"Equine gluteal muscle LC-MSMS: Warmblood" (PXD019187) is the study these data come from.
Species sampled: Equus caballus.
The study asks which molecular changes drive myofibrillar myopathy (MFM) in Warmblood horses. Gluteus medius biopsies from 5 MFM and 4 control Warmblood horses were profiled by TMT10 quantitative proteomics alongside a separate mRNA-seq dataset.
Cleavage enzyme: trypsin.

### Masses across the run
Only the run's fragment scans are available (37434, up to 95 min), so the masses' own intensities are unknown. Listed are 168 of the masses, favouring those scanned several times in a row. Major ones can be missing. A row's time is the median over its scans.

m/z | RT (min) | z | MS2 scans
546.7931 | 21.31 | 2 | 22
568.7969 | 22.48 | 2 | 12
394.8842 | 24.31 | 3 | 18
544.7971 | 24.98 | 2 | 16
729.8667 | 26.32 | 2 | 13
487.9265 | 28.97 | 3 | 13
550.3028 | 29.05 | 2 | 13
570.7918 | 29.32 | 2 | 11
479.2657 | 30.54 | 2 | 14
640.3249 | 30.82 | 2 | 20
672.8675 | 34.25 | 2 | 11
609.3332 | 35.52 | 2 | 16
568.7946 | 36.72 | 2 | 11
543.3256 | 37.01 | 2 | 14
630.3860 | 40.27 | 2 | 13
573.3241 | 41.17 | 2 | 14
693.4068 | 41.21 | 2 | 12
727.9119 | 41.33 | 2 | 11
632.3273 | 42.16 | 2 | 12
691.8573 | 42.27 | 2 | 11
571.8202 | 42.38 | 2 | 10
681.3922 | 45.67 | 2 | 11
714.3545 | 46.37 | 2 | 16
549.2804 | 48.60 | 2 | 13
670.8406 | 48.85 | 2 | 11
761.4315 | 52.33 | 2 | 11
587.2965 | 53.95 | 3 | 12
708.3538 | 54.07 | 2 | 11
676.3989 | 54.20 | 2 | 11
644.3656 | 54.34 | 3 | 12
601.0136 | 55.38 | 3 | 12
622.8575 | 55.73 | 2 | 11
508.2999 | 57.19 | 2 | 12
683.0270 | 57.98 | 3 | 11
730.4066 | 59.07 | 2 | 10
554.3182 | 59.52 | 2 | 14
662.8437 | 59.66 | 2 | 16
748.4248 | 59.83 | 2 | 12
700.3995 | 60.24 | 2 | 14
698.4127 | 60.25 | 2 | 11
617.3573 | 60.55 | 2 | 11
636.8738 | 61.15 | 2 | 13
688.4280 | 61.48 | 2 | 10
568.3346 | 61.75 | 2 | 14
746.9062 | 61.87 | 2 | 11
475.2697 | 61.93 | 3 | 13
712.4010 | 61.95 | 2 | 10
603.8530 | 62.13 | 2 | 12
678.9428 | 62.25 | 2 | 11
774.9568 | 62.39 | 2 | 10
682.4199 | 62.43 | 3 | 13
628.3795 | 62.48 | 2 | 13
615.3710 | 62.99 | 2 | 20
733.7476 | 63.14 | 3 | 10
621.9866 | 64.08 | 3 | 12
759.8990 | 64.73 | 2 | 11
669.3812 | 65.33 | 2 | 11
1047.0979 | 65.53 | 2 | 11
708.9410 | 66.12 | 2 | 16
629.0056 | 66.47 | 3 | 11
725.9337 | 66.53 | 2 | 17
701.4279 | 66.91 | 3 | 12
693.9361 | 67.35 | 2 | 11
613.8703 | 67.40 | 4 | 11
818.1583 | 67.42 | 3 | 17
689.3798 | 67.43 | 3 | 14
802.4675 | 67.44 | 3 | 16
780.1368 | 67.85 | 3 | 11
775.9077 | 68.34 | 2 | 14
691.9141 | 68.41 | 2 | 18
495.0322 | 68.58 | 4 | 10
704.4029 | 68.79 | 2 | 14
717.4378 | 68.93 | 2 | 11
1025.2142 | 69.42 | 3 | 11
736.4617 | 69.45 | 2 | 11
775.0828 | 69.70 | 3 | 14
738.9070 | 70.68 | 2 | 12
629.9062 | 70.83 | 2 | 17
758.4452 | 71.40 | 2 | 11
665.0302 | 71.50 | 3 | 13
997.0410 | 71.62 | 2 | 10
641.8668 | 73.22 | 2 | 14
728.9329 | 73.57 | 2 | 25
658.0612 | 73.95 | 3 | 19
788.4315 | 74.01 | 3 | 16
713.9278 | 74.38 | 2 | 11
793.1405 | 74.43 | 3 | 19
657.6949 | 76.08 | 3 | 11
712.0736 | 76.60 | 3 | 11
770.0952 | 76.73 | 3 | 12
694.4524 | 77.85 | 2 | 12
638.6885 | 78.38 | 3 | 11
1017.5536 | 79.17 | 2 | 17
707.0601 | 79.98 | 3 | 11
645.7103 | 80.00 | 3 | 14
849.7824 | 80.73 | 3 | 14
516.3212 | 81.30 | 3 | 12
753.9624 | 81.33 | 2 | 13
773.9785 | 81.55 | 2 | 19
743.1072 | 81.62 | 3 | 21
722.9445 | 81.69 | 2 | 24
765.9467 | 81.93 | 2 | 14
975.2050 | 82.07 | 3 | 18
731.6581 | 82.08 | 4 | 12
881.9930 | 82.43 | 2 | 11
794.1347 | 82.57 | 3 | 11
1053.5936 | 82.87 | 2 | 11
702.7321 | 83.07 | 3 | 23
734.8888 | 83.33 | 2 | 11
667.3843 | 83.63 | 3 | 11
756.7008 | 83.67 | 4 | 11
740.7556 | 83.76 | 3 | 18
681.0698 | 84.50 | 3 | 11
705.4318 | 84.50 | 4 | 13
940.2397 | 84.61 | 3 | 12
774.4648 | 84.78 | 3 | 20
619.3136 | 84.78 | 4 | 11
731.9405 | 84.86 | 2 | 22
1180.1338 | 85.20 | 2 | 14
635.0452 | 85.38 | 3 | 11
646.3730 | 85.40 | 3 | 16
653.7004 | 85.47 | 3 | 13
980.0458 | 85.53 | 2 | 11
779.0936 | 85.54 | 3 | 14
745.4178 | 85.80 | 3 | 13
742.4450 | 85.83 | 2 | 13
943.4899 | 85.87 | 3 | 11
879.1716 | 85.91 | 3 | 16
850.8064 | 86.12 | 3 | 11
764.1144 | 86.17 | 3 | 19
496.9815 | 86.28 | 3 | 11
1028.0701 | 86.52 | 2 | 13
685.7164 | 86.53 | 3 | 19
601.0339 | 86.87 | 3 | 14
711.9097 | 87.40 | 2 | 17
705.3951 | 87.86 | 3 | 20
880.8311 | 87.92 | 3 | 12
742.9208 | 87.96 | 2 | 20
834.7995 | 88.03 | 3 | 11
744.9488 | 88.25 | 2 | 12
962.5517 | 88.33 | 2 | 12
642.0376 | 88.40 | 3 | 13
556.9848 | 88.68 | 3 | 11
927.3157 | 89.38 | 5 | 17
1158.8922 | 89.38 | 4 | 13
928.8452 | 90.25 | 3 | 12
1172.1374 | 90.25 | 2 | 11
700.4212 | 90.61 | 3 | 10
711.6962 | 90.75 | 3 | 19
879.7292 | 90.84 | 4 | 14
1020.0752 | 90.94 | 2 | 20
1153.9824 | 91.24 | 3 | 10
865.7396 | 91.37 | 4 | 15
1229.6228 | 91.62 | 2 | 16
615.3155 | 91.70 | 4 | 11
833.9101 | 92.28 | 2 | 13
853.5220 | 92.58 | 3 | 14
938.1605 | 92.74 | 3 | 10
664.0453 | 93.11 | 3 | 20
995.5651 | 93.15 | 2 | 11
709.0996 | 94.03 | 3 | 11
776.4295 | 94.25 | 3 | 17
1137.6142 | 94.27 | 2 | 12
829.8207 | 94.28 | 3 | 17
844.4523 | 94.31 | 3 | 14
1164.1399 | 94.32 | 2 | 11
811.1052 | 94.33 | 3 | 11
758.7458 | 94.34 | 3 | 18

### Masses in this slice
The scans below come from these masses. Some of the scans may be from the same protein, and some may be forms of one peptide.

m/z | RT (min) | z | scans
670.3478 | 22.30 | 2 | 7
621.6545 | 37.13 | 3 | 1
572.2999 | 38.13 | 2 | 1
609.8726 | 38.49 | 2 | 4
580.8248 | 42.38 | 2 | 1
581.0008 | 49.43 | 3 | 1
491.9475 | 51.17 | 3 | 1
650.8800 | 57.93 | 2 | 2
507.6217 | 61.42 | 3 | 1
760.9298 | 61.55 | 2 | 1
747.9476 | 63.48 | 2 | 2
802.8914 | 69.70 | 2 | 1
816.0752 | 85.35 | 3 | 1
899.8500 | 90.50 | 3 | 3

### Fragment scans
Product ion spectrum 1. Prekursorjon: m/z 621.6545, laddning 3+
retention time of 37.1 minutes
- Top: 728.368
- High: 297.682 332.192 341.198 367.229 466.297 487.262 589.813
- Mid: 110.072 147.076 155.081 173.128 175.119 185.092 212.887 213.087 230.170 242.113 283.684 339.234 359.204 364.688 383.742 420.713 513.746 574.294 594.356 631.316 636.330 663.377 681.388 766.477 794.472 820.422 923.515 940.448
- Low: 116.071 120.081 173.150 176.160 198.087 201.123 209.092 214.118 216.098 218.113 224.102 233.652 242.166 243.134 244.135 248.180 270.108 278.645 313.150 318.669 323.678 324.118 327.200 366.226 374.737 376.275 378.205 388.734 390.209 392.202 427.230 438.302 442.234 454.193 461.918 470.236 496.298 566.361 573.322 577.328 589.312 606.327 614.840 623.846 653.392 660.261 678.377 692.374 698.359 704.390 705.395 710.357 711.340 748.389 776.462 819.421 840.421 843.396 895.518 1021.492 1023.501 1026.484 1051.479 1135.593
ID: (+229.16)-HVQSLEPDPGSPGSAR
P(correct): 99%
Source protein: ADP-ribosylhydrolase ARH3 (ADPRS, F7AG92)
Fragment ions:
110.07,immonium H
155.08,internal PG
173.13,internal SL-CO
175.12,y1
185.09,internal SP
198.09,internal QS-H2O
201.12,internal SL
213.09,internal PD
216.10,internal QS
224.10,internal PGS-H2O
230.17,intact tag
233.65,b2(2+)
242.11,internal PGS
243.13,internal LE
244.14,y5(2+)
270.11,internal DPG
278.65,y6-H2O(2+)
297.68,b3(2+)
313.15,internal PGSA
332.19,b4-H2O(2+)
339.23,a1
341.20,b4(2+)
364.69,y8(2+)
367.23,b1
388.73,b5-H2O(2+)
390.21,y4
438.30,a2
454.19,internal PDPGS
466.30,b2
470.24,y5-NH3
487.26,y5
566.36,a3
574.29,y6
577.33,b3-NH3
594.36,b3
631.32,y7
636.33,b10-H2O(2+)
653.39,a4
663.38,b4-H2O
681.39,b4
710.36,y8-H2O
711.34,y8-NH3
728.37,y8
766.48,a5
776.46,b5-H2O
794.47,b5
843.40,y9
895.52,a6
923.52,b6
940.45,y10
1051.48,y11-H2O
1135.59,b8

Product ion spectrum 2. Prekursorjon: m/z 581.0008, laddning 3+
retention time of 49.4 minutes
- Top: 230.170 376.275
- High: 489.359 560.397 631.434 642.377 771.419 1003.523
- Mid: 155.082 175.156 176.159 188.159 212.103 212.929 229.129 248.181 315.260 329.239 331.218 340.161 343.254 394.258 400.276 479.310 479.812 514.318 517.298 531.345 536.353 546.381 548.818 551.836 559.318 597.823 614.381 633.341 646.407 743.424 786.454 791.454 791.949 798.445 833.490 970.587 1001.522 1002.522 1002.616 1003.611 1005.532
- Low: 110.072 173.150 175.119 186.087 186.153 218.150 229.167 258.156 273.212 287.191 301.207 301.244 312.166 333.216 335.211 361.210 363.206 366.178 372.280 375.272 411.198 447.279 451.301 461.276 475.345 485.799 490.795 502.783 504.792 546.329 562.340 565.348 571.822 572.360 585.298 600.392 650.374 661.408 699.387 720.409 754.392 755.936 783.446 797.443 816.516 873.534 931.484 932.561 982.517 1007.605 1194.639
ID: (+229.16)-LGNQEPGGQAALK(+229.16)
P(correct): 99%
Source protein: Serpin family F member 2 (SERPINF2, A0A9L0TER8)
Fragment ions:
212.10,internal PGG
230.17,intact tag
315.26,a1
340.16,internal PGGQ
343.25,b1
372.28,a2
376.28,y1
400.28,b2
411.20,internal PGGQA
485.80,y8(2+)
489.36,y2
514.32,b3
560.40,y3
614.38,a4
631.43,y4
642.38,b4
743.42,a5
754.39,b5-NH3
771.42,b5
816.52,y6
873.53,y7
970.59,y8
982.52,b8

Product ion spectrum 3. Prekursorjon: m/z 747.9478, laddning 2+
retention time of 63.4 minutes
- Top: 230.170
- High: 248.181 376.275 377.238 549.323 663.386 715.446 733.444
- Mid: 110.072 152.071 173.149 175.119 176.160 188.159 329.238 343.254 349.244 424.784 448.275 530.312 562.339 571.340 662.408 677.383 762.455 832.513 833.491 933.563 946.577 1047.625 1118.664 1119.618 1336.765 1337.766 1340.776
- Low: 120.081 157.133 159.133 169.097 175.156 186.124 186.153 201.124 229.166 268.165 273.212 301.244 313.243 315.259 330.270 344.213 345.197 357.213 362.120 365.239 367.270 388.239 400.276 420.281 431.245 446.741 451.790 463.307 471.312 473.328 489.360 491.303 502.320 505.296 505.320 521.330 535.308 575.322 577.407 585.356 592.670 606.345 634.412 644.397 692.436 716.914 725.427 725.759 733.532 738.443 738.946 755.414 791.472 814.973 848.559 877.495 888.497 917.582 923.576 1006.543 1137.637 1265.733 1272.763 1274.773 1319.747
ID: (+229.16)-AFTLNETLK(+229.16)
P(correct): 80%
Close rivals: (+229.16)-FATLNETLK(+229.16) (prob. 15%)
Two adjacent residues could be the other way round.
Source protein: Zinc finger and BTB domain-containing protein 38 (ZBTB38, F6T1D0), if the peptide is right
Fragment ions for the first candidate:
120.08,immonium F
230.17,intact tag
273.21,a1
376.28,y1
420.28,a2
448.28,b2
489.36,y2
521.33,a3
549.32,b3
634.41,a4
644.40,b4-H2O
662.41,b4
738.95,p-H2O(2+)
833.49,y5
946.58,y6
1006.54,b7
1047.63,y7
1119.62,b8

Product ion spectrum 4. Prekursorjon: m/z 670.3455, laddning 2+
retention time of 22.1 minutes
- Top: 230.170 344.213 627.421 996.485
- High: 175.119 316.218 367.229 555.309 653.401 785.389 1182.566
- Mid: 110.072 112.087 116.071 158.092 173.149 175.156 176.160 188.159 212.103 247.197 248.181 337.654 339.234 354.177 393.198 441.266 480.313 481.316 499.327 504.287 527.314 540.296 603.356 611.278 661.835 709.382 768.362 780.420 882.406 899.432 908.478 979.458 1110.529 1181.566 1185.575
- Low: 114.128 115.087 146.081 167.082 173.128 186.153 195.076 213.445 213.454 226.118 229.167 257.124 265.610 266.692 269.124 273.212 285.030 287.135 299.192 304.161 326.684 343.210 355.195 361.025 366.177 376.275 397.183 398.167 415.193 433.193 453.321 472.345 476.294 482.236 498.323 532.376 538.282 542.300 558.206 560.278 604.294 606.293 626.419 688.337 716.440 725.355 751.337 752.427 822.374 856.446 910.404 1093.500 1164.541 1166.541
ID: (+229.16)-NPNPGAQQER
P(correct): 99%
Source protein: Serpin family F member 2 (SERPINF2, A0A9L0TER8)
Fragment ions:
112.09,immonium R-NH3
158.09,y1-NH3
175.12,y1
226.12,internal PGA
230.17,intact tag
257.12,internal GAQ
269.12,internal NPG
287.14,y2-NH3
304.16,y2
316.22,a1
344.21,b1
354.18,internal PGAQ
366.18,internal PNPG
393.20,y7(2+)
415.19,y3-NH3
441.27,b2
482.24,internal PGAQQ
527.31,a3
538.28,b3-NH3
555.31,b3
560.28,y4
611.28,internal PGAQQE
661.84,p-NH3(2+)
688.34,y6
709.38,b5
752.43,a6
768.36,y7-NH3
780.42,b6
785.39,y7
882.41,y8-NH3
899.43,y8
908.48,b7
979.46,y9-NH3
996.49,y9

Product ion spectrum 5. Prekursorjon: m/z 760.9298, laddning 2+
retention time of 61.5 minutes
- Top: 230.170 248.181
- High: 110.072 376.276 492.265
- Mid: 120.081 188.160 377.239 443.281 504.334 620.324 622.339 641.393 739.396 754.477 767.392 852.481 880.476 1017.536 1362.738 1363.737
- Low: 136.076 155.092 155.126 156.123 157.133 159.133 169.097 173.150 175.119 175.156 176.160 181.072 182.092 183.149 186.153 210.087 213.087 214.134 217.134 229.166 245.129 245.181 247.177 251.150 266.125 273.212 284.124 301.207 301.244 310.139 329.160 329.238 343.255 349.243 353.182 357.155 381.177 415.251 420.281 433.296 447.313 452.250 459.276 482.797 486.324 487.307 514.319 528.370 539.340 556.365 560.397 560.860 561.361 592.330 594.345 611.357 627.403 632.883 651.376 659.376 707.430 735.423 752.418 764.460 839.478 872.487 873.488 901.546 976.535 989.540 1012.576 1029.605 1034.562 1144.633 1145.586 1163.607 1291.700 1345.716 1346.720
ID: (+229.16)-FDQFLHQK(+229.16)
P(correct): 99%
Source protein: Receptor expression-enhancing protein (REEP5, A0A9L0RD83)
Fragment ions:
110.07,immonium H
120.08,immonium F
230.17,intact tag
349.24,a1
376.28,y1
377.24,b1
486.32,y2-H2O
487.31,y2-NH3
492.27,b2
504.33,y2
592.33,a3
620.32,b3
641.39,y3
739.40,a4
752.42,p-NH3(2+)
754.48,y4
767.39,b4
852.48,a5
880.48,b5
901.55,y5
989.54,a6
1012.58,y6-NH3
1017.54,b6
1029.61,y6
1144.63,y7
1145.59,b7
Probably mixed in: (+229.16)-ANVHIPIDM(+15.99)MNHVLAK(+229.16) [z=3] - b2 415.25, y2 447.31, b3 514.32, y3 560.40, b4 651.38, b5 764.46

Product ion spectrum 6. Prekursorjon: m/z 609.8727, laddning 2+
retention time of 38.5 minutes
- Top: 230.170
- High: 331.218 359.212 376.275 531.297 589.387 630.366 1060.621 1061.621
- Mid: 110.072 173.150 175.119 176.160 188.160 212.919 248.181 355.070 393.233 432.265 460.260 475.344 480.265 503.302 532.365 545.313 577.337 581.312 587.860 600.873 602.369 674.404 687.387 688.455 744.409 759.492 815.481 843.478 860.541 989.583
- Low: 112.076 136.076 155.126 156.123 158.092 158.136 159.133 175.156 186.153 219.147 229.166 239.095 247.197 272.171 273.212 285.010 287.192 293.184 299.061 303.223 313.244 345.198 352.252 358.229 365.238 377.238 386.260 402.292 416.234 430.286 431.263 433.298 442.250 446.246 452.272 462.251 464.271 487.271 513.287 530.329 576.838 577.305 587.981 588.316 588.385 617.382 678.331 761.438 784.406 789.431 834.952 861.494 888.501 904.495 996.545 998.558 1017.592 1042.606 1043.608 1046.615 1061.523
ID: (+229.16)-ETAVGGVK(+229.16)
P(correct): 99%
Source protein: B-cell receptor-associated protein (BCAP31, A0A3Q2HD05)
Fragment ions:
230.17,intact tag
331.22,a1
359.21,b1
376.28,y1
432.27,a2
442.25,b2-H2O
460.26,b2
475.34,y2
503.30,a3
513.29,b3-H2O
531.30,b3
532.37,y3
589.39,y4
600.87,p-H2O(2+)
602.37,a4
630.37,b4
687.39,b5
688.46,y5
744.41,b6
759.49,y6
815.48,a7
843.48,b7
860.54,y7

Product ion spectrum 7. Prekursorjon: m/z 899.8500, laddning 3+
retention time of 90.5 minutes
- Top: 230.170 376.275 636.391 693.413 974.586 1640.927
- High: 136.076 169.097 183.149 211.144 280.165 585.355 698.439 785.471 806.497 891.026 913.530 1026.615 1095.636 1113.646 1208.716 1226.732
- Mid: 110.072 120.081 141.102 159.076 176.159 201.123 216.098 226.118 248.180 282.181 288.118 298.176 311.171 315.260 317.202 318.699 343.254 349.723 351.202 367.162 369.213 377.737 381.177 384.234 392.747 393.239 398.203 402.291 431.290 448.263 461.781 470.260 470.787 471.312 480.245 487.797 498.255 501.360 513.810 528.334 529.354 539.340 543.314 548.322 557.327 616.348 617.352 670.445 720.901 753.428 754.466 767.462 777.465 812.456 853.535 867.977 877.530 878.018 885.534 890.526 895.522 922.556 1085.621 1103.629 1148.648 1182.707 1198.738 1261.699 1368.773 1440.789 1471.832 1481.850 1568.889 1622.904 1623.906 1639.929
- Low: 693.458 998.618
ID: (+229.16)-LQGGLSQLSLPLSAEPALGPYK(+229.16)
P(correct): 99%
Source protein: Pregnancy zone protein (LOC100061763, F6REX3)
Fragment ions:
136.08,immonium Y
141.10,internal PA-CO
159.08,internal SA
169.10,internal PA
183.15,internal LP-CO
201.12,internal LS
211.14,internal LP
216.10,internal SQ
230.17,intact tag
280.17,internal SLP-H2O
282.18,internal PAL
288.12,internal SAE
298.18,internal SLP
315.26,a1
318.70,y3(2+)
343.25,b1
369.21,internal PLSA
376.28,y1
471.31,b2
487.80,y7(2+)
498.26,internal PLSAE
528.33,b3
539.34,y2
543.31,y8-H2O(2+)
585.36,b4
636.39,y3
670.45,a5
693.41,y4
698.44,b5
767.46,b6-H2O
785.47,b6
806.50,y5
877.53,y6
885.53,a7
895.52,b7-H2O
913.53,b7
974.59,y7
998.62,a8
1026.62,b8
1085.62,y19(2+)
1095.64,b9-H2O
1103.63,y8
1113.65,b9
1198.74,a10
1208.72,b10-H2O
1226.73,b10
1261.70,y10
1471.83,y12

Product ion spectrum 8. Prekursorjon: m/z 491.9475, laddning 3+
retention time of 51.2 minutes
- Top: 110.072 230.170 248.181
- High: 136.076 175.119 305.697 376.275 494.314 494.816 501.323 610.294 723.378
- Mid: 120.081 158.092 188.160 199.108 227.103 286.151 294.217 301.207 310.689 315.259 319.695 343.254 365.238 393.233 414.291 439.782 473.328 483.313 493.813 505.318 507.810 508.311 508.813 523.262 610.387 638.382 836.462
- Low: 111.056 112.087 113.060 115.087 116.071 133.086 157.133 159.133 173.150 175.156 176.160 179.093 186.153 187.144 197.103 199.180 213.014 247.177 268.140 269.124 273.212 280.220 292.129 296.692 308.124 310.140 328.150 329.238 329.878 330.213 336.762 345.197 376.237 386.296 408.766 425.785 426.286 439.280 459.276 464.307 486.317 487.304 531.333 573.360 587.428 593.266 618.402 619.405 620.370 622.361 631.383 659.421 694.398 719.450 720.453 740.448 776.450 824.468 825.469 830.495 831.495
ID: (+229.16)-AISHLISGYQR
P(correct): 99%
Source protein: Pregnancy zone protein (LOC100061763, F6REX3)
Fragment ions:
110.07,immonium H
112.09,immonium R-NH3
136.08,immonium Y
158.09,y1-NH3
175.12,y1
230.17,intact tag
273.21,a1
286.15,y2-NH3
301.21,b1
308.12,internal SGY
310.69,b4-H2O(2+)
319.70,b4(2+)
376.24,b5(2+)
386.30,a2
414.29,b2
473.33,a3
483.31,b3-H2O
501.32,b3
523.26,y4
593.27,y5-NH3
610.29,y5
610.39,a4
620.37,b4-H2O
638.38,b4
723.38,y6
836.46,y7

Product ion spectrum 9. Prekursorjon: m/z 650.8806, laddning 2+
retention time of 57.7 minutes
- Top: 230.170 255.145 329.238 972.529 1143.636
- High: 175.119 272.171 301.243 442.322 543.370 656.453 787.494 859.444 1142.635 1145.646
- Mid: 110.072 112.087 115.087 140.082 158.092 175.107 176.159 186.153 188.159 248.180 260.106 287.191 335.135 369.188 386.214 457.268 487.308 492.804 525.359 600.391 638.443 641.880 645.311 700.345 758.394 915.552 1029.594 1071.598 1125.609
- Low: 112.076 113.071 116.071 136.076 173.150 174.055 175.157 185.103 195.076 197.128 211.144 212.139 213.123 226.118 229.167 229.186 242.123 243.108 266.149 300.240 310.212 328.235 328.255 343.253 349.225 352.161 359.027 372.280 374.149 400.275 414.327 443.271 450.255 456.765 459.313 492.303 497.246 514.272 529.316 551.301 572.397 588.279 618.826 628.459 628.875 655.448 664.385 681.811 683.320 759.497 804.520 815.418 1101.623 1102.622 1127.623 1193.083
ID: (+229.16)-VRSWSLAPR
P(correct): 90%
Source protein: Akirin 1 (AKIRIN1, F6RDK7)
Fragment ions:
112.09,immonium R-NH3
158.09,y1-NH3
175.12,y1
230.17,intact tag
255.15,y2-NH3
272.17,y2
301.24,a1
329.24,b1
641.88,p-H2O(2+)
972.53,y8
1029.59,b7

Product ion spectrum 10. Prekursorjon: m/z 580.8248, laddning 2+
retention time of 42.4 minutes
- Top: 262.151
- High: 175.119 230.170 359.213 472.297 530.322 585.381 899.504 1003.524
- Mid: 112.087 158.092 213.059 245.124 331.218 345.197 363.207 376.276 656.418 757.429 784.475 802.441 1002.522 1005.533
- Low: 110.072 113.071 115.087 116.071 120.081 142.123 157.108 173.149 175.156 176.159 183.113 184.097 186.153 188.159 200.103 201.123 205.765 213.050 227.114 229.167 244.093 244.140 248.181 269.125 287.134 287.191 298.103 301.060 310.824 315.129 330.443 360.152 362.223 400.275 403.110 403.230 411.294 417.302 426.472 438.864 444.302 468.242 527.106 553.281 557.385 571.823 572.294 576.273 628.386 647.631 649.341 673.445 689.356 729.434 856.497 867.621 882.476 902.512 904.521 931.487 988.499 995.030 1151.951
ID: (+229.16)-ELLAQDSR
P(correct): 99%
Source protein: D-aspartate oxidase (DDO, A0A3Q2HTI1)
Fragment ions:
112.09,immonium R-NH3
157.11,y1-H2O
158.09,y1-NH3
175.12,y1
200.10,internal AQ
230.17,intact tag
244.09,internal QD
244.14,y2-H2O
245.12,y2-NH3
262.15,y2
315.13,internal AQD
331.22,a1
359.21,b1
360.15,y3-NH3
444.30,a2
472.30,b2
557.39,a3
571.82,p-H2O(2+)
576.27,y5
585.38,b3
656.42,b4
689.36,y6
784.48,b5
802.44,y7
882.48,b6-NH3
899.50,b6

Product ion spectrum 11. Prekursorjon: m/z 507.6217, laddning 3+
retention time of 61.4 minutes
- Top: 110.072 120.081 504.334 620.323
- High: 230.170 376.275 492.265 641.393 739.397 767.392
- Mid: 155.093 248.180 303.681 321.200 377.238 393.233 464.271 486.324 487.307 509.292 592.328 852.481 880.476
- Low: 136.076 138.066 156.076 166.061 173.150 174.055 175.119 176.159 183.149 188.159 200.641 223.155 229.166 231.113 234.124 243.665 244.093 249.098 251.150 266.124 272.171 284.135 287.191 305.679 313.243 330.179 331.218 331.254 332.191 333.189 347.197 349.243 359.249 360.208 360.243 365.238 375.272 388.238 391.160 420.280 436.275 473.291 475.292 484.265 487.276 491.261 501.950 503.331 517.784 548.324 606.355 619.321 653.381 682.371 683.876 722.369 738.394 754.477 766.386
Same neutral mass as scan 5, in a different charge state and at about the same time. The peaks in common include scan 5's b2, b3, b4, b5, y1, y2, y3 and y4.
ID: (+229.16)-FDQFLHQK(+229.16)
P(correct): 99%
Source protein: Receptor expression-enhancing protein (REEP5, A0A9L0RD83)
Fragment ions:
110.07,immonium H
120.08,immonium F
223.16,internal LH-CO
230.17,intact tag
244.09,internal DQ
251.15,internal LH
266.12,internal HQ
321.20,y3(2+)
349.24,a1
359.25,y1-NH3
376.28,y1
377.24,b1
391.16,internal DQF
464.27,a2
486.32,y2-H2O
487.31,y2-NH3
492.27,b2
501.95,p-NH3(3+)
504.33,y2
592.33,a3
620.32,b3
641.39,y3
739.40,a4
754.48,y4
767.39,b4
852.48,a5
880.48,b5

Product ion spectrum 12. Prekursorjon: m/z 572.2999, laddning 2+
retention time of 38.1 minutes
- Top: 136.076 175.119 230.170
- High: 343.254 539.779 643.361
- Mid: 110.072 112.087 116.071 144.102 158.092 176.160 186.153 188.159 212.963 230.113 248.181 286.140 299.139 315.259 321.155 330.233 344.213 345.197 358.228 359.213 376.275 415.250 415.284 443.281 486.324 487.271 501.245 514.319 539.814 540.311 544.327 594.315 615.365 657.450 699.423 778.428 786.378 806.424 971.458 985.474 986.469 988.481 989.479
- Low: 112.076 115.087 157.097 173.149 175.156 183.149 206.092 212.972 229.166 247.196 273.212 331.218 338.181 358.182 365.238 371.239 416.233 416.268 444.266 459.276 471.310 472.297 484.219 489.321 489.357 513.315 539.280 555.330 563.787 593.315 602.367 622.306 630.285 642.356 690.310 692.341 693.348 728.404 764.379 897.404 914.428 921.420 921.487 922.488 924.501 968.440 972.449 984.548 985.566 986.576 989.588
ID: (+229.16)-QGVEYYR
P(correct): 99%
Source protein: Acylamino-acid-releasing enzyme (APEH, A0A9L0T0T0)
Fragment ions:
112.09,immonium R-NH3
136.08,immonium Y
158.09,y1-NH3
175.12,y1
230.17,intact tag
286.14,internal GVE
321.16,y2-NH3
330.23,a1
338.18,y2
358.23,b1
415.25,b2
484.22,y3-NH3
486.32,a3
501.25,y3
514.32,b3
563.79,p-NH3(2+)
615.37,a4
630.29,y4
643.36,b4
778.43,a5
786.38,y6
806.42,b5

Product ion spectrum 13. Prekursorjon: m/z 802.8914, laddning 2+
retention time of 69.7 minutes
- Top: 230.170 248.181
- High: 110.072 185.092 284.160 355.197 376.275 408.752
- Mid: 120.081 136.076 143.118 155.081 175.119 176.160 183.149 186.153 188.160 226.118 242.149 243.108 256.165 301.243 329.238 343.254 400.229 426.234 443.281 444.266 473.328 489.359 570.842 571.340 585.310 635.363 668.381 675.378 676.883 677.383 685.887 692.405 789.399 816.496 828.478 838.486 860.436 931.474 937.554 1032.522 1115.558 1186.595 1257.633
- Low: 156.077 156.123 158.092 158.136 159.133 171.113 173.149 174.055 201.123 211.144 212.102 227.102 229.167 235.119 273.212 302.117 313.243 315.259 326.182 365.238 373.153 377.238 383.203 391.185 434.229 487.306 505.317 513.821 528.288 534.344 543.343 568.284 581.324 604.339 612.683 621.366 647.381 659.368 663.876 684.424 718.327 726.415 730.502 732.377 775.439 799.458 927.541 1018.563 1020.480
ID: (+42.01)-AAVAAM(+15.99)TAAGFGGAGPAR
P(correct): 99%
Source protein: ADP-ribosylhydrolase ARH3 (ADPRS, F7AG92)
Fragment ions:
120.08,immonium F
158.09,y1-NH3
175.12,y1
185.09,b2
226.12,internal AGP
242.15,internal AVA
243.11,internal GGAG
256.17,a3
284.16,b3
326.18,y3-NH3
355.20,b4
383.20,y4-NH3
400.23,y4
426.23,b5
528.29,y6
568.28,y7-NH3
585.31,y7
732.38,y8
789.40,y9
860.44,y10
931.47,y11
1020.48,b11
1032.52,y12
1115.56,y13-CH4SO
1186.60,y14-CH4SO
1257.63,y15-CH4SO

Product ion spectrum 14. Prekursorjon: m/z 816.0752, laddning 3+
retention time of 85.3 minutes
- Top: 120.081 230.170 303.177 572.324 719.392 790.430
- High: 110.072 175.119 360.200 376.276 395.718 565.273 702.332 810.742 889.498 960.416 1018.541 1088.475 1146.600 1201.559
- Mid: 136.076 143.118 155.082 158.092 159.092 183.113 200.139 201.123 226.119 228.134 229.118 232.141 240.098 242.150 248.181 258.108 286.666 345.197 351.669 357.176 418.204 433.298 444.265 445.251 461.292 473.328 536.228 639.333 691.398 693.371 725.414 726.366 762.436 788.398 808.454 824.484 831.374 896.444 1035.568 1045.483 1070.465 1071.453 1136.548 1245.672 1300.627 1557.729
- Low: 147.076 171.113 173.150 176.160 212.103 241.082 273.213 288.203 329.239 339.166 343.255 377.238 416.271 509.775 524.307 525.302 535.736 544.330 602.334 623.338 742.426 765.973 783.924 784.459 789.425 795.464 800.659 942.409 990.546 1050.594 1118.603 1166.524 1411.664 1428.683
ID: (+229.16)-DVQFAVEQVLQEEHFDAGR
P(correct): 99%
Source protein: Acylamino-acid-releasing enzyme (APEH, A0A9L0T0T0)
Fragment ions:
110.07,immonium H
120.08,immonium F
143.12,internal AV-CO
158.09,y1-NH3
171.11,internal AV
175.12,y1
200.14,internal VQ-CO
201.12,internal VE-CO
228.13,internal VQ
229.12,internal VE
230.17,intact tag
232.14,y2
240.10,internal EQ-H2O
242.15,internal LQ
258.11,internal EQ
303.18,y3
339.17,internal VEQ-H2O
345.20,b1
351.67,y6(2+)
357.18,internal VEQ
416.27,a2
418.20,y4
444.27,b2
535.74,y9-H2O(2+)
536.23,y9-NH3(2+)
544.33,a3
565.27,y5
572.32,b3
691.40,a4
702.33,y6
719.39,b4
762.44,a5
790.43,b5
831.37,y7
889.50,b6
942.41,y8-H2O
960.42,y8
990.55,a7
1018.54,b7
1070.47,y9-H2O
1071.45,y9-NH3
1088.48,y9
1118.60,a8
1136.55,b18(2+)
1146.60,b8
1201.56,y10
1245.67,b9
1300.63,y11
1411.66,y12-NH3
1428.68,y12
1557.73,y13

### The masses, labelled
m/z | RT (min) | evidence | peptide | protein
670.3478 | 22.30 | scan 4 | (+229.16)-NPNPGAQQER | SERPINF2
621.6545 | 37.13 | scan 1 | (+229.16)-HVQSLEPDPGSPGSAR | ADPRS
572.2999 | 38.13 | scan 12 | (+229.16)-QGVEYYR | APEH
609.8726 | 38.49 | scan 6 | (+229.16)-ETAVGGVK(+229.16) | BCAP31
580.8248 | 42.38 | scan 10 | (+229.16)-ELLAQDSR | DDO
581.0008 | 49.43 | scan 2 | (+229.16)-LGNQEPGGQAALK(+229.16) | SERPINF2
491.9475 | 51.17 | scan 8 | (+229.16)-AISHLISGYQR | Pregnancy zone protein (F6REX3)
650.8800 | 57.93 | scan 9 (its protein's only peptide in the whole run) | (+229.16)-VRSWSLAPR | AKIRIN1 (rests on one peptide)
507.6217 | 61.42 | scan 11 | (+229.16)-FDQFLHQK(+229.16) | REEP5
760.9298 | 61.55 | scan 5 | (+229.16)-FDQFLHQK(+229.16) | REEP5
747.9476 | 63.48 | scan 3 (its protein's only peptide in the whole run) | (+229.16)-AFTLNETLK(+229.16) (uncertain) | ZBTB38, if the peptide is right (rests on one peptide)
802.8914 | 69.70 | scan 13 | (+42.01)-AAVAAM(+15.99)TAAGFGGAGPAR | ADPRS
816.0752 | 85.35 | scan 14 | (+229.16)-DVQFAVEQVLQEEHFDAGR | APEH
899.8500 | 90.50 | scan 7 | (+229.16)-LQGGLSQLSLPLSAEPALGPYK(+229.16) | Pregnancy zone protein (F6REX3)

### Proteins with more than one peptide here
- Scans 1 and 13: 2 peptides of ADP-ribosylhydrolase ARH3 (ADPRS, F7AG92). These scans cover residues 2-19 and 55-70 of its 365 residues.
- Scans 2 and 4: 2 peptides of Serpin family F member 2 (SERPINF2, A0A9L0TER8). These scans cover residues 116-128 and 499-508 of its 555 residues.
- Scans 7 and 8: 2 peptides of Pregnancy zone protein (LOC100061763, F6REX3). These scans cover residues 180-201 and 1010-1020 of its 1477 residues.
- Scans 12 and 14: 2 peptides of Acylamino-acid-releasing enzyme (APEH, A0A9L0T0T0). These scans cover residues 587-605 and 707-713 of its 757 residues.